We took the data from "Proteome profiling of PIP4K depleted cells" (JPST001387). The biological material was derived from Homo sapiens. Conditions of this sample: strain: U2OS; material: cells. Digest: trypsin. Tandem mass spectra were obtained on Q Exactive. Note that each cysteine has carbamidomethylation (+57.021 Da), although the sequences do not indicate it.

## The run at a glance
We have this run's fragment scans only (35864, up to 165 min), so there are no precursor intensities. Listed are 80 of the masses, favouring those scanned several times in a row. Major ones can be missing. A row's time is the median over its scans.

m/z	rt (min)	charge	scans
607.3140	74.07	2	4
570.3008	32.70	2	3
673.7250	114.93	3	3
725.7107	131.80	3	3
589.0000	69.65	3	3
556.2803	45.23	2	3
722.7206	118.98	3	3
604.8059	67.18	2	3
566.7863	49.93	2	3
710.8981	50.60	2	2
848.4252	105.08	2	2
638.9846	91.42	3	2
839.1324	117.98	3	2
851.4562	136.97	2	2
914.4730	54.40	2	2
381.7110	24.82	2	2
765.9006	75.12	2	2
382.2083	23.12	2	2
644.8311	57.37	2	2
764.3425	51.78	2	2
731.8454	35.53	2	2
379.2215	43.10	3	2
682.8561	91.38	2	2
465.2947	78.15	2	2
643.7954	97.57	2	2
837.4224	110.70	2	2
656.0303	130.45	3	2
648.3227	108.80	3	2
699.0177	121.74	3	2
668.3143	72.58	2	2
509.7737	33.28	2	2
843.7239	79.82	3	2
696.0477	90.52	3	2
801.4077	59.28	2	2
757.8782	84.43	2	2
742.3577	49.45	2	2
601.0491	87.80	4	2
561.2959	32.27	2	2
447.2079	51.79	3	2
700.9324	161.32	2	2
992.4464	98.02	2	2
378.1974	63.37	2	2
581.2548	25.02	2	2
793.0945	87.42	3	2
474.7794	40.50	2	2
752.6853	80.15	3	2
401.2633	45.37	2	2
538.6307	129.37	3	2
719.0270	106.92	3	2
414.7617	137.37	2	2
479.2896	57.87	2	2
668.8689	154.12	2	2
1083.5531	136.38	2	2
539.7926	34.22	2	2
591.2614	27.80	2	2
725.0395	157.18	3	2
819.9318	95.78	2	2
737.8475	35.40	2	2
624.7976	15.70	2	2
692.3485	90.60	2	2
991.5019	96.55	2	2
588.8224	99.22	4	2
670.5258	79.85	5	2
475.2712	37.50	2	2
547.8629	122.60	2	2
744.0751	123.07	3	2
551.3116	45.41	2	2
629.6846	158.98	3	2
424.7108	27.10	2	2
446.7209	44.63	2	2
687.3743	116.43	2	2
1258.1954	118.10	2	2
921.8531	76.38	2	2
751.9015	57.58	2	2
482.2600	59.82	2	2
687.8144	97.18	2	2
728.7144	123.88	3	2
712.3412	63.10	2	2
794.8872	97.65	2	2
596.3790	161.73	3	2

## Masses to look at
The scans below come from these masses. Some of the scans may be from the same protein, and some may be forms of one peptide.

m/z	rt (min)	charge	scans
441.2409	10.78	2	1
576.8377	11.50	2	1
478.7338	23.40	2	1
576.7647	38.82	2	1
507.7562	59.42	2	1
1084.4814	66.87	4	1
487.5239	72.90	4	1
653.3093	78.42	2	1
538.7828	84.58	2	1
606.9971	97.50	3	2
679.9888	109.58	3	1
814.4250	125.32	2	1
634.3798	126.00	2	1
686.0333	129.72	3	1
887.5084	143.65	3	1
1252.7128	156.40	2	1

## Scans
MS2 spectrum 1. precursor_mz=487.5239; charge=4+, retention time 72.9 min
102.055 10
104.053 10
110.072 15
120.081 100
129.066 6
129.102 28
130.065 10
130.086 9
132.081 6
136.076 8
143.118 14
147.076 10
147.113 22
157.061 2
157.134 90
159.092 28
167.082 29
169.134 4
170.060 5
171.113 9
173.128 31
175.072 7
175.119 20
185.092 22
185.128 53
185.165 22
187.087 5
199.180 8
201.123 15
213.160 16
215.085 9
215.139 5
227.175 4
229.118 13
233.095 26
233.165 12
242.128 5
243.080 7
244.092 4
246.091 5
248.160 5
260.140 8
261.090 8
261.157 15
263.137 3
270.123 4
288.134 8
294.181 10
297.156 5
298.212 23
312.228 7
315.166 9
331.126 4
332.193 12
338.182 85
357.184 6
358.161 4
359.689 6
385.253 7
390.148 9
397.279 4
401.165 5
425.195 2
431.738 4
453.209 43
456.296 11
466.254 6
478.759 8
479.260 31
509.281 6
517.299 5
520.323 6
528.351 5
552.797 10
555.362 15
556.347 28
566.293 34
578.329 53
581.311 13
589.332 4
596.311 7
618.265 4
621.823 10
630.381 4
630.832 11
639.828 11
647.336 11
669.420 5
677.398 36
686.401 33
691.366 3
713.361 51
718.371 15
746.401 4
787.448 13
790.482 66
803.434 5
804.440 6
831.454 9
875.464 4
Proposed sequence: KILGSGISSSSVLHGMVFK, probability 98%
Protein: T-complex protein 1 subunit theta (CCT8, P50990)
Explained peaks:
y1	147.113
y2	294.181
y5	581.311
y6	718.371
y6 2+	359.689
y7	831.454
y10 2+	552.797
y11 2+	596.311
y12 2+	639.828
b6	556.347
b11 2+	509.281
y1-H2O	129.102
y1-NH3	130.086
b3-H2O 2+	169.134
a6	528.351
immonium M	104.053
immonium H	110.072
immonium F	120.081

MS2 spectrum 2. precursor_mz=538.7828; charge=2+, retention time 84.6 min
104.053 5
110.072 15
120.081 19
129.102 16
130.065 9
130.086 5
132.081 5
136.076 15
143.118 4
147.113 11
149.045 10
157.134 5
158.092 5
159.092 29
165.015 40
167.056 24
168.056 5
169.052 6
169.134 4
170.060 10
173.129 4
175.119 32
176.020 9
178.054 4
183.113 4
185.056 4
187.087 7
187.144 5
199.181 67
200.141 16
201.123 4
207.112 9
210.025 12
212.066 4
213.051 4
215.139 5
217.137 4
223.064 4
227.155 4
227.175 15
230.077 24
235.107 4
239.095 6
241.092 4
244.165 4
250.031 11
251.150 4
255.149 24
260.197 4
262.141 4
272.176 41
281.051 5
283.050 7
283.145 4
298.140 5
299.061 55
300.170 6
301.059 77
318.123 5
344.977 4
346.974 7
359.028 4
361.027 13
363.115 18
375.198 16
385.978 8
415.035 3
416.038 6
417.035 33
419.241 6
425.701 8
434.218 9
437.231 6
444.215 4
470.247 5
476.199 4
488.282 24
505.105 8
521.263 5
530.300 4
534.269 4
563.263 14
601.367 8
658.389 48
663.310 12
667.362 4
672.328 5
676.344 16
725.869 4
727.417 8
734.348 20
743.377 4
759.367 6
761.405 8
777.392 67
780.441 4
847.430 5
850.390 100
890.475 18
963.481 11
Proposed sequence: WLTLEVCR, probability 99%
Protein: Muscleblind-like protein 1 (MBNL1, Q9NR56) (or a close relative)
Explained peaks:
y1	175.119
y3	434.218
y4	563.263
y5	676.344
y6	777.392
y7	890.475
b2	300.170
y1-NH3	158.092
y2-NH3	318.123
y7-NH3 2+	437.231
a2	272.176
immonium W	159.092

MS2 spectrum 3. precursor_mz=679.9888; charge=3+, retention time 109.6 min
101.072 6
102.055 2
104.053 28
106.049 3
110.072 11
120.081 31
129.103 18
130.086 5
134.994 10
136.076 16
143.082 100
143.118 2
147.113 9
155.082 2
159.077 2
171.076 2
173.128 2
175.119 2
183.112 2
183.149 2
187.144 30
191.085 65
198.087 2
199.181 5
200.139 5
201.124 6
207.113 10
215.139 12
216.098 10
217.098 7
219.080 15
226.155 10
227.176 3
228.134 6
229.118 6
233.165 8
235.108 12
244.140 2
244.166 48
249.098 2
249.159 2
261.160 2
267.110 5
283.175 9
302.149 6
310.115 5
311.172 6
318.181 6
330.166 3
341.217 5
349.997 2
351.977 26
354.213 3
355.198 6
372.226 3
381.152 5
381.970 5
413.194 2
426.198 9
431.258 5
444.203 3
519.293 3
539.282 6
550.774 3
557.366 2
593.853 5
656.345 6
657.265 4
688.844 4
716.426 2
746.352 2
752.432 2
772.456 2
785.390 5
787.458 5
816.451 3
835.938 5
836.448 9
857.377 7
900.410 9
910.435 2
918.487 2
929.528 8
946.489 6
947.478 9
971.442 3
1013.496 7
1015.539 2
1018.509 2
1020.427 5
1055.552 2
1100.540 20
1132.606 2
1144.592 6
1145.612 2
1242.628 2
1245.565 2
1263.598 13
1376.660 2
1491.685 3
Proposed sequence: SMGGTLDLYSIDEHFQPK, probability 99%
Protein: Prolyl 3-hydroxylase OGFOD1 (OGFOD1, Q8N543)
Explained peaks:
y1	147.113
y2	244.166
y3	372.226
y4	519.293
y5	656.345
y6	785.390
y7	900.410
y8	1013.496
y9	1100.540
y9 2+	550.774
y10	1263.598
y11	1376.660
y11 2+	688.844
y12	1491.685
y12 2+	746.352
y16 2+	910.435
b2	219.080
y1-H2O	129.103
y1-NH3	130.086
y2-H2O	226.155
y3-H2O	354.213
y3-NH3	355.198
y10-H2O	1245.565
a2	191.085
int. GGT-H2O	198.087
int. GGT	216.098
int. TLD	330.166
int. HFQ	413.194
immonium Q	101.072
immonium E	102.055
immonium M	104.053
immonium H	110.072
immonium F	120.081
immonium Y	136.076

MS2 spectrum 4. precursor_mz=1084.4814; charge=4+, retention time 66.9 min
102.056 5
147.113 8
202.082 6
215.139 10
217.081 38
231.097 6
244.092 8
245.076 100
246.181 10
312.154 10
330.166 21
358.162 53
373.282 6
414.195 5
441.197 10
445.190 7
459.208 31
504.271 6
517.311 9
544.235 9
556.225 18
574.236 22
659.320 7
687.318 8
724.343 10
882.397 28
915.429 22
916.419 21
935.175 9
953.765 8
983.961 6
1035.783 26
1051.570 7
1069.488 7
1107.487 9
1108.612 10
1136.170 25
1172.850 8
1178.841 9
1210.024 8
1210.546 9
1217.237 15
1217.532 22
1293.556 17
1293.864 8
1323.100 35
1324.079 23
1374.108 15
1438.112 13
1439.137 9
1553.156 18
Proposed sequence: DELTDLDQSNVTEETPEGEEHHPVADTENKENEVEEVK, probability 90%
Protein: a variant or close relative of SERPINE1 mRNA-binding protein 1 (SERBP1, Q8NC51)
Explained peaks:
y1	147.113
y2	246.181
y4	504.271
y12 2+	724.343
y16 2+	915.429
y17 2+	983.961
y23 2+	1323.100
y23 3+	882.397
y27 3+	1035.783
b2	245.076
b3	358.162
b4	459.208
b5	574.236
b6	687.318
b4-H2O	441.197
b5-H2O	556.225
b23-NH3 2+	1293.556
a2	217.081
a3	330.166
a6	659.320
int. SN	202.082
int. LT	215.139
int. TE	231.097
int. DQ	244.092
int. TDLD	445.190
immonium E	102.056

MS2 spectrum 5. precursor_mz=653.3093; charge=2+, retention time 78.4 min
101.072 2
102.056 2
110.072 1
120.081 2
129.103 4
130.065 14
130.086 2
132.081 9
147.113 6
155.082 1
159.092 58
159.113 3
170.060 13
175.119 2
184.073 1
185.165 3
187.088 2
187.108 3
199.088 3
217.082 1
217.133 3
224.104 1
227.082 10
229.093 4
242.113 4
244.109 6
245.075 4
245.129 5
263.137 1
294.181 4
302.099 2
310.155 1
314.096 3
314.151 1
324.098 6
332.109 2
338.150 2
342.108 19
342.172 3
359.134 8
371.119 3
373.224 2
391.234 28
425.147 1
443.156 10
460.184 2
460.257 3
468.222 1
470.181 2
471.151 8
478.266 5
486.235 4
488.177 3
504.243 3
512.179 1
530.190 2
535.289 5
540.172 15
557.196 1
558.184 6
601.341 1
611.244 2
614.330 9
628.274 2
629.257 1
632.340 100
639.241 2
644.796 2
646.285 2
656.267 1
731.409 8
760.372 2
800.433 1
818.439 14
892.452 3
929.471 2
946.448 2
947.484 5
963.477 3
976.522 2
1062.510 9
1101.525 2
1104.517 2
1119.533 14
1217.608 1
Proposed sequence: WGDESVPGSPFK, probability 99%
Protein: Filamin-C (FLNC, Q14315)
Explained peaks:
y1	147.113
y2	294.181
y3	391.234
y4	478.266
y5	535.289
y6	632.340
y7	731.409
y8	818.439
y9	947.484
y10	1062.510
y11	1119.533
b2	244.109
b3	359.134
b4	488.177
y1-H2O	129.103
y1-NH3	130.086
y3-H2O	373.224
y4-H2O	460.257
y6-H2O	614.330
y8-H2O	800.433
y9-H2O	929.471
y11-H2O	1101.525
b5-H2O	557.196
b6-H2O	656.267
a4	460.184
parent-NH3 2+	644.796
int. PG	155.082
int. SV-CO	159.113
int. SV	187.108
int. ES	217.082
int. PF-CO	217.133
int. PGS-H2O	224.104
int. PGS	242.113
int. DE	245.075
int. PF	245.129
int. GDE	302.099
int. DES-H2O	314.096
int. DES	332.109
int. PGSPF	486.235
immonium E	102.056
immonium F	120.081
immonium W	159.092

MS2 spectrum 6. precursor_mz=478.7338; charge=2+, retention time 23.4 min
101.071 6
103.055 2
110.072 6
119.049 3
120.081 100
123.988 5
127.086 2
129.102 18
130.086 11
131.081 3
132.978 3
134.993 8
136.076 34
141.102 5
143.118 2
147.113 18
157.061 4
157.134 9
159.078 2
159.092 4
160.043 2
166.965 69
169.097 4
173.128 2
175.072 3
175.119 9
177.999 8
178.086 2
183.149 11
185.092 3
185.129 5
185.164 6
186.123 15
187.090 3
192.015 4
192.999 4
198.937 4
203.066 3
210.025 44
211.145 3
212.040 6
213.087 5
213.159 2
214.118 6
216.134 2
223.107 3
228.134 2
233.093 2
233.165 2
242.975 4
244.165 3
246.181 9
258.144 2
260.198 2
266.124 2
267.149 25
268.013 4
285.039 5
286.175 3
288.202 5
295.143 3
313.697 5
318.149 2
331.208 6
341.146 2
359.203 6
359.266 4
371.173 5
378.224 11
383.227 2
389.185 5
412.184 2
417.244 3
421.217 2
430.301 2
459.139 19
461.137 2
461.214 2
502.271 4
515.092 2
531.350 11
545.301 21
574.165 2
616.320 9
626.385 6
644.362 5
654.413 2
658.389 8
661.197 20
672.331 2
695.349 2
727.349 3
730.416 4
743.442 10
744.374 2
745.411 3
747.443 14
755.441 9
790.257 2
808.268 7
Proposed sequence: DPQAWPSR, probability 90%
Protein: Necdin (NDN, Q99608)
Explained peaks:
y1	175.119
y3	359.203
y5	616.320
y6	744.374
y7 2+	421.217
b2	213.087
b3	341.146
b4	412.184
y6-NH3	727.349
a2	185.092
immonium Q	101.071
immonium W	159.092
Likely also present: SDPIQEIR (2+, m/z 479.25): b2 203.066, y2 288.202, y3 417.244, y4 545.301, y5 658.389, y6 755.441

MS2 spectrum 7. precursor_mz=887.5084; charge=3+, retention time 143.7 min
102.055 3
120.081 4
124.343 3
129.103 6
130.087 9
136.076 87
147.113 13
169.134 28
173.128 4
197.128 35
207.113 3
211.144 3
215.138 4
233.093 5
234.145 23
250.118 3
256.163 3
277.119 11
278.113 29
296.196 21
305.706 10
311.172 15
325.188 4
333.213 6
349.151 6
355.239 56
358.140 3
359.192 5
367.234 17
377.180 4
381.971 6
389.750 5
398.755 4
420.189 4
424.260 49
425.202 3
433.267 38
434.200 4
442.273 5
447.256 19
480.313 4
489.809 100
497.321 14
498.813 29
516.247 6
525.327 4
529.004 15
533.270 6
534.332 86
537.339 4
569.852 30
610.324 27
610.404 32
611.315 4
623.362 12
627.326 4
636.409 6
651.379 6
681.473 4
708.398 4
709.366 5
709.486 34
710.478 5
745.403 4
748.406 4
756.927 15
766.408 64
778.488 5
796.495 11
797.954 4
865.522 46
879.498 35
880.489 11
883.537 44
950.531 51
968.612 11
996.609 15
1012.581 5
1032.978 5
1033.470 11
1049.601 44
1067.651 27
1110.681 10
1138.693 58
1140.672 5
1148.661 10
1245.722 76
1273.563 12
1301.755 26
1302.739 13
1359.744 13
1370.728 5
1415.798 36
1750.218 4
Proposed sequence: RGAVILVSSIAAYNPVVALGVYNVSK, probability 99%
Protein: Dehydrogenase/reductase SDR family member 2, mitochondrial (DHRS2, Q13268)
Explained peaks:
y1	147.113
y2	234.145
y3	333.213
y4	447.256
y5	610.324
y7	766.408
y8	879.498
y9	950.531
y10	1049.601
y11	1148.661
y12	1245.722
y12 2+	623.362
b5	497.321
b6	610.404
b6 2+	305.706
b7 2+	355.239
b8	796.495
b8 2+	398.755
b9	883.537
b9 2+	442.273
b10	996.609
b10 2+	498.813
b11	1067.651
b11 2+	534.332
b12	1138.693
b12 2+	569.852
b13	1301.755
b13 2+	651.379
b14	1415.798
b14 2+	708.398
b15 2+	756.927
y1-H2O	129.103
y1-NH3	130.087
y7-H2O	748.406
y17-H2O 2+	880.489
b8-H2O	778.488
b8-H2O 2+	389.750
b9-H2O	865.522
b9-H2O 2+	433.267
b10-H2O 2+	489.809
b11-H2O 2+	525.327
b16-NH3 2+	797.954
int. PV-CO	169.134
int. PV	197.128
int. YN-CO	250.118
int. IAA	256.163
int. YN	278.113
int. PVV	296.196
int. NPV	311.172
int. AYN	349.151
int. SSIA	359.192
int. PVVA	367.234
int. VYN	377.180
int. AAYN	420.189
int. GVYN	434.200
int. PVVALG	537.339
immonium Y	136.076

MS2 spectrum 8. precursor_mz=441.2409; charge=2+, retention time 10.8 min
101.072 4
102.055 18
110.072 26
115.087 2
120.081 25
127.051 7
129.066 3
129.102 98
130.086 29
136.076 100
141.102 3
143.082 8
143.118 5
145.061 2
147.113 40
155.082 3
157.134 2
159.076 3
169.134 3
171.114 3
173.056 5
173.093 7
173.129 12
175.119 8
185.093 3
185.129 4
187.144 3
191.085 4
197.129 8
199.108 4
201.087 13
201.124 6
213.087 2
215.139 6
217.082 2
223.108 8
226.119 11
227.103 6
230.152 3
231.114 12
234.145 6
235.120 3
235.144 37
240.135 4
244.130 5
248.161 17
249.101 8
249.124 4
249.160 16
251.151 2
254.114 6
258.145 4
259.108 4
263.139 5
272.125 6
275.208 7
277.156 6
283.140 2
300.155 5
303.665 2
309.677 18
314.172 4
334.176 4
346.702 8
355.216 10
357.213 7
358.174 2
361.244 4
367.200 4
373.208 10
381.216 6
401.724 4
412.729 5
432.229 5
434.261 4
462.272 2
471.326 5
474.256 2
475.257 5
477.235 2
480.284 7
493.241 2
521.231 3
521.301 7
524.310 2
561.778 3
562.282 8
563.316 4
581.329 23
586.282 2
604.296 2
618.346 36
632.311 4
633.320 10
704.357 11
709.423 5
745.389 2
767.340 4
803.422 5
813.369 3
Proposed sequence: GDKGYLTK, probability 99%
Protein: Protein S100-A10 (S100A10, P60903)
Explained peaks:
y1	147.113
y2	248.161
y3	361.244
y4	524.310
y5	581.329
y6	709.423
y6 2+	355.216
y7 2+	412.729
b2	173.056
b4	358.174
b5	521.231
y1-H2O	129.102
y1-NH3	130.086
y2-H2O	230.152
y5-H2O	563.316
y6-NH3 2+	346.702
b3-H2O	283.140
a2	145.061
a5	493.241
parent-H2O 2+	432.229
int. GYL	334.176
int. KGYL	462.272
immonium Y	136.076

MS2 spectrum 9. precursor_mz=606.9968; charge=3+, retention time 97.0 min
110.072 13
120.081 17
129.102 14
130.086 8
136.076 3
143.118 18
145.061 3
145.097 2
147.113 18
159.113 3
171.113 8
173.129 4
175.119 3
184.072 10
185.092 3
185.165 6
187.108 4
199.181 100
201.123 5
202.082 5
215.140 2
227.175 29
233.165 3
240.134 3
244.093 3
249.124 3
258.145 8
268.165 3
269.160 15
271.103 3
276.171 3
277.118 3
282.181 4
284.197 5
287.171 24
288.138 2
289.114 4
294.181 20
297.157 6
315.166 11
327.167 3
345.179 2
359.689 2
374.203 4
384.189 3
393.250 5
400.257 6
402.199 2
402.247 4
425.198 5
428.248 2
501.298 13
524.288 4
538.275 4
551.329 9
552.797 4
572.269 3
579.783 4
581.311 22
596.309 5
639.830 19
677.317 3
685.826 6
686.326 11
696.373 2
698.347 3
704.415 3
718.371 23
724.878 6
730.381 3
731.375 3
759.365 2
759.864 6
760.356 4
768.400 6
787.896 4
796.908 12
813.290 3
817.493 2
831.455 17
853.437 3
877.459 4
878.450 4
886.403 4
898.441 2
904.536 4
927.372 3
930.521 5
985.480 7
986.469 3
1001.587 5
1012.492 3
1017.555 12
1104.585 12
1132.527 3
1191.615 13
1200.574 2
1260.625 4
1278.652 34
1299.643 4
Against scan 1, this peptide measures about 128.10 Da lighter. The peaks in common include scan 1's y2, y5, y6, y6 2+, y7, y10 2+, y11 2+ and y12 2+. Shifted by that mass: scan 1's b6 to 428.248 (b5 here).
Proposed sequence: ILGSGISSSSVLHGMVFK, probability 99%
Protein: T-complex protein 1 subunit theta (CCT8, P50990)
Explained peaks:
y1	147.113
y2	294.181
y3	393.250
y4	524.288
y5	581.311
y6	718.371
y6 2+	359.689
y7	831.455
y8	930.521
y9	1017.555
y10	1104.585
y10 2+	552.797
y11	1191.615
y11 2+	596.309
y12	1278.652
y12 2+	639.830
y13 2+	696.373
y14 2+	724.878
y15 2+	768.400
y16 2+	796.908
b2	227.175
b3	284.197
b5	428.248
y1-H2O	129.102
y1-NH3	130.086
y2-H2O	276.171
y16-H2O 2+	787.896
a2	199.181
a5	400.257
int. LG-CO	143.118
int. GS	145.061
int. SV-CO	159.113
int. LG	171.113
int. IS-CO	173.129
int. GSG-H2O	184.072
int. SV	187.108
int. IS	201.123
int. GSG	202.082
int. LGS-H2O	240.134
int. LGS	258.145
int. GMV	288.138
int. LGSG	315.166
int. SGIS	345.179
int. HGMV	425.198
immonium H	110.072
immonium F	120.081

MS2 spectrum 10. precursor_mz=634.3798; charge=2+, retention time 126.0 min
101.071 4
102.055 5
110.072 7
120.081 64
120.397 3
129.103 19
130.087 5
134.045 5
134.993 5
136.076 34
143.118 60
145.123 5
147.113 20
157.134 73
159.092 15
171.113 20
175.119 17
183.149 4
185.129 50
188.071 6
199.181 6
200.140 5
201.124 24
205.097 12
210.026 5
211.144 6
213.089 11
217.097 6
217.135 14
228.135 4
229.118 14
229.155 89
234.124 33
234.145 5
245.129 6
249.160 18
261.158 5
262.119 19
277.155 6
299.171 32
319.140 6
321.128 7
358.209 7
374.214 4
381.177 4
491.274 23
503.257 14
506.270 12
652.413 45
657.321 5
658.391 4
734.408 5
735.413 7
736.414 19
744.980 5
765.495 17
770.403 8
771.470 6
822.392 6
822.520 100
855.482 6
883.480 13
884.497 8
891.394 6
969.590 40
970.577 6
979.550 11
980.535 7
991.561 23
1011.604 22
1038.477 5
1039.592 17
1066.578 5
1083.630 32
Proposed sequence: ALNFGLGRPLPL, probability 99%
Protein: G2/mitotic-specific cyclin-B1 (CCNB1, P14635)
Explained peaks:
y2	229.155
y6	652.413
y7	765.495
y8	822.520
y9	969.590
y10	1083.630
b2	185.129
b3	299.171
b5	503.257
b10	1039.592
y2-H2O	211.144
a2	157.134
a10	1011.604
int. GL-CO	143.118
int. GL	171.113
int. LN-CO	200.140
int. FG	205.097
int. LN	228.135
int. NF-CO	234.124
int. NF	262.119
int. NFG	319.140
immonium F	120.081

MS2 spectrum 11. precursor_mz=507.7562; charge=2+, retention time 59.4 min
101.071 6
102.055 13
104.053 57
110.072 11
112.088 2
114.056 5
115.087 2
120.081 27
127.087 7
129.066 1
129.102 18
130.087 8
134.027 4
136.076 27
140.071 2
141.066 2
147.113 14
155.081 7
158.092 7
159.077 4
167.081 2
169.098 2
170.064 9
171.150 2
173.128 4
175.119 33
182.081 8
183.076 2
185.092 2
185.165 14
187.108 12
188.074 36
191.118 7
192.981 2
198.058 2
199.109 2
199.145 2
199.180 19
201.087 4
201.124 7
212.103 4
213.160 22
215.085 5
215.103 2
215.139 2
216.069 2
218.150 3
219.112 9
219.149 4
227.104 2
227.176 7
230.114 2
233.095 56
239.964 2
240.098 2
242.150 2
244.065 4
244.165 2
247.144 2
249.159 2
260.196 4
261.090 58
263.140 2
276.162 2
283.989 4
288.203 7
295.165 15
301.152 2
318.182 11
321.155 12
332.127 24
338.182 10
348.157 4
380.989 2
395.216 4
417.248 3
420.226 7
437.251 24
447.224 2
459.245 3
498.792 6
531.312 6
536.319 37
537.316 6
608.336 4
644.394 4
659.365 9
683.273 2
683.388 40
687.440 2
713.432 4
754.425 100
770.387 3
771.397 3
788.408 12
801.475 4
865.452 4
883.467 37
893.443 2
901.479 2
Proposed sequence: MEAFVVYR, probability 99%
Protein: Prostaglandin reductase 1 (PTGR1, Q14914)
Explained peaks:
y1	175.119
y2	338.182
y3	437.251
y4	536.319
y5	683.388
y6	754.425
y7	883.467
b2	261.090
b3	332.127
y1-NH3	158.092
y2-NH3	321.155
y3-NH3	420.226
y7-H2O	865.452
a2	233.095
int. VV-CO	171.150
int. EA-H2O	183.076
int. AF-CO	191.118
int. VV	199.145
int. EA	201.087
int. AF	219.112
int. FV-CO	219.149
int. FV	247.144
int. VY	263.140
int. AFV	318.182
int. EAF	348.157
int. AFVV	417.248
int. EAFV	447.224
immonium E	102.055
immonium M	104.053
immonium R-NH3	112.088
immonium F	120.081
immonium Y	136.076

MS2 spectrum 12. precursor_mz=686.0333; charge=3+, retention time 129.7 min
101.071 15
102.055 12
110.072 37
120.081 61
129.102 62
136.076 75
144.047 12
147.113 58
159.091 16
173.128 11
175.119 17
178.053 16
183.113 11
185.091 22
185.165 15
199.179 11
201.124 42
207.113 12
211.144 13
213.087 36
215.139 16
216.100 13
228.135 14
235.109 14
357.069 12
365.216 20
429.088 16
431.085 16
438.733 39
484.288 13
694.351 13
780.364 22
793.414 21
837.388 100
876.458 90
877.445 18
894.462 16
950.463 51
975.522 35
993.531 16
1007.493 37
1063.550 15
Proposed sequence: LVHTNEVTVLLGDNWFAK, probability 99%
Protein: Unconventional prefoldin RPB5 interactor 1 (URI1, O94763)
Explained peaks:
y1	147.113
y3	365.216
y3 2+	183.113
y6	780.364
y7	837.388
y8	950.463
y9	1063.550
b6	694.351
b7	793.414
b8	894.462
b9	993.531
y1-H2O	129.102
y2-NH3	201.124
b8-H2O	876.458
b8-NH3	877.445
b8-H2O 2+	438.733
b9-H2O	975.522
a2	185.165
immonium E	102.055
immonium H	110.072
immonium F	120.081
immonium W	159.091

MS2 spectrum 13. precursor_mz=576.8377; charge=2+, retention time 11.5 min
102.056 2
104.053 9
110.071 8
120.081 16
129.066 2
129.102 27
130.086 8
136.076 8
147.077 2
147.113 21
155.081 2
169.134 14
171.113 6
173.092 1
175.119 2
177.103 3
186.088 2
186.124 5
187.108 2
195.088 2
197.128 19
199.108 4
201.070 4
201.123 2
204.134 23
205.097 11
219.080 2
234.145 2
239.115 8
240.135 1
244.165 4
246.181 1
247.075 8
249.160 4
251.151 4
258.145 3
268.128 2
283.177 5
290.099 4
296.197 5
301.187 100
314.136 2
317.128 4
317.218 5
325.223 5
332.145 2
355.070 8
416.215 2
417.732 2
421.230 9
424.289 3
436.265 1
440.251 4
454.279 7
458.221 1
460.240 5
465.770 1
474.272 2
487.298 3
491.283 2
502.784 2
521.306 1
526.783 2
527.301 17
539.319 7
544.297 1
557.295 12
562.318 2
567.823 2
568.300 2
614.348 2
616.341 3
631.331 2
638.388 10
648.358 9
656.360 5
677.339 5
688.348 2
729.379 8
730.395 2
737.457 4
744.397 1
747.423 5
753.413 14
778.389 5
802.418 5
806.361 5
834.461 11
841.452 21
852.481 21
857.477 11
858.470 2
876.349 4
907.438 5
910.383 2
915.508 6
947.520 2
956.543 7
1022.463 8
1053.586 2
Proposed sequence: VPVKDVVDPGK, probability 90%
Protein: Filamin-C (FLNC, Q14315)
Explained peaks:
y1	147.113
y2	204.134
y3	301.187
y4	416.215
y5 2+	258.145
y6	614.348
y7	729.379
y8	857.477
y9	956.543
y10	1053.586
y10 2+	527.301
b2	197.128
b3	296.197
b4	424.289
b5	539.319
b6	638.388
b7	737.457
b8	852.481
y1-H2O	129.102
y1-NH3	130.086
y2-H2O	186.124
y2-NH3	187.108
y3-H2O	283.177
b5-H2O	521.306
a2	169.134
int. PG	155.081
int. PVK	325.223
int. PVKD	440.251
Likely also present: MDETDASSAVK (2+, m/z 577.26): y2 246.181, b2 247.075, y3 317.218, y5 491.283, y6 562.318, y9 907.438, y10 1022.463

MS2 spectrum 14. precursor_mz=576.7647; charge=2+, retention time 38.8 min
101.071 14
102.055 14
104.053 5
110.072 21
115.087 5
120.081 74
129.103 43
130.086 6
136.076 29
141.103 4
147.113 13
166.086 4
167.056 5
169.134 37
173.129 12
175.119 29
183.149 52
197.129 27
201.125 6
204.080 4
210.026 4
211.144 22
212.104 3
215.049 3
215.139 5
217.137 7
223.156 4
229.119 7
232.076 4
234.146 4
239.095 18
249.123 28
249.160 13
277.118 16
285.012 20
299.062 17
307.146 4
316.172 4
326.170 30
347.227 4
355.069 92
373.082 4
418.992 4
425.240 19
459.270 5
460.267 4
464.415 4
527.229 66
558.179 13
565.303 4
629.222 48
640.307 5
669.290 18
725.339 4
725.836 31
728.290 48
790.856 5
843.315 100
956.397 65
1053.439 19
Proposed sequence: unknown

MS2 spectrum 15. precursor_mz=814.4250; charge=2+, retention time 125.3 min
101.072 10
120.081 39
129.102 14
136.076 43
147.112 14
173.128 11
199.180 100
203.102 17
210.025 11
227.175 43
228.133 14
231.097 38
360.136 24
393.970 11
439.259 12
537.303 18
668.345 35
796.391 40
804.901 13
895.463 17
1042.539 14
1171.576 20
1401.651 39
Proposed sequence: LITEEFVQMNYLK, probability 99%
Protein: Necdin (NDN, Q99608)
Explained peaks:
y1	147.112
y4	537.303
y5	668.345
y6	796.391
y7	895.463
y8	1042.539
y9	1171.576
y11	1401.651
b2	227.175
y1-H2O	129.102
b4-H2O	439.259
a2	199.180
int. TE-CO	203.102
int. VQ	228.133
int. TE	231.097
immonium Q	101.072
immonium F	120.081
immonium Y	136.076

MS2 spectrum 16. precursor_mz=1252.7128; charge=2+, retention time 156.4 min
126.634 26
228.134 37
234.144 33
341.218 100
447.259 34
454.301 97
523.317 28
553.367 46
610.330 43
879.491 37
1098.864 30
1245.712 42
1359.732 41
Against scan 7, the neutral mass is about 156.09 Da lighter. The peaks in common include that scan's y2, y4, y5, y8 and y12. Shifted by that mass: scan 7's b6 to 454.301 (b5 here).
Proposed sequence: GAVILVSSIAAYNPVVALGVYNVSK, probability 90%
Protein: Dehydrogenase/reductase SDR family member 2, mitochondrial (DHRS2, Q13268)
Explained peaks:
y2	234.144
y4	447.259
y5	610.330
y8	879.491
y12	1245.712
b3	228.134
b4	341.218
b5	454.301
b6	553.367

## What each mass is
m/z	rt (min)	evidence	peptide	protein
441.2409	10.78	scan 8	GDKGYLTK	S100A10
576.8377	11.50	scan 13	VPVKDVVDPGK	FLNC
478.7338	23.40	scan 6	DPQAWPSR	NDN
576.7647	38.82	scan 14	unassigned	-
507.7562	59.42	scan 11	MEAFVVYR	PTGR1
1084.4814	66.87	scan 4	DELTDLDQSNVTEETPEGEEHHPVADTENKENEVEEVK	a variant or close relative of SERBP1
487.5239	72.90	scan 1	KILGSGISSSSVLHGMVFK	CCT8
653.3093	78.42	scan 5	WGDESVPGSPFK	FLNC
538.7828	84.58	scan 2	WLTLEVCR	MBNL1 (or a close relative)
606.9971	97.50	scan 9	ILGSGISSSSVLHGMVFK	CCT8
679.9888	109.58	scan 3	SMGGTLDLYSIDEHFQPK	OGFOD1
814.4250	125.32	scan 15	LITEEFVQMNYLK	NDN
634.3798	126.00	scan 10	ALNFGLGRPLPL	CCNB1
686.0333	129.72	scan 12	LVHTNEVTVLLGDNWFAK	URI1
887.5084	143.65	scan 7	RGAVILVSSIAAYNPVVALGVYNVSK	DHRS2
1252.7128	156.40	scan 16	GAVILVSSIAAYNPVVALGVYNVSK	DHRS2

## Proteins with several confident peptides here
- Scans 1 and 9: 2 peptides of T-complex protein 1 subunit theta (CCT8, P50990). These scans cover residues 206-224 of its 548 residues.
- Scans 5 and 13: 2 peptides of Filamin-C (FLNC, Q14315). These scans cover residues 1435-1445 and 2710-2721 of its 2725 residues.
- Scans 6 and 15: 2 peptides of Necdin (NDN, Q99608). These scans cover residues 234-246 and 286-293 of its 321 residues.
- Scans 7 and 16: 2 peptides of Dehydrogenase/reductase SDR family member 2, mitochondrial (DHRS2, Q13268). These scans cover residues 164-189 of its 280 residues.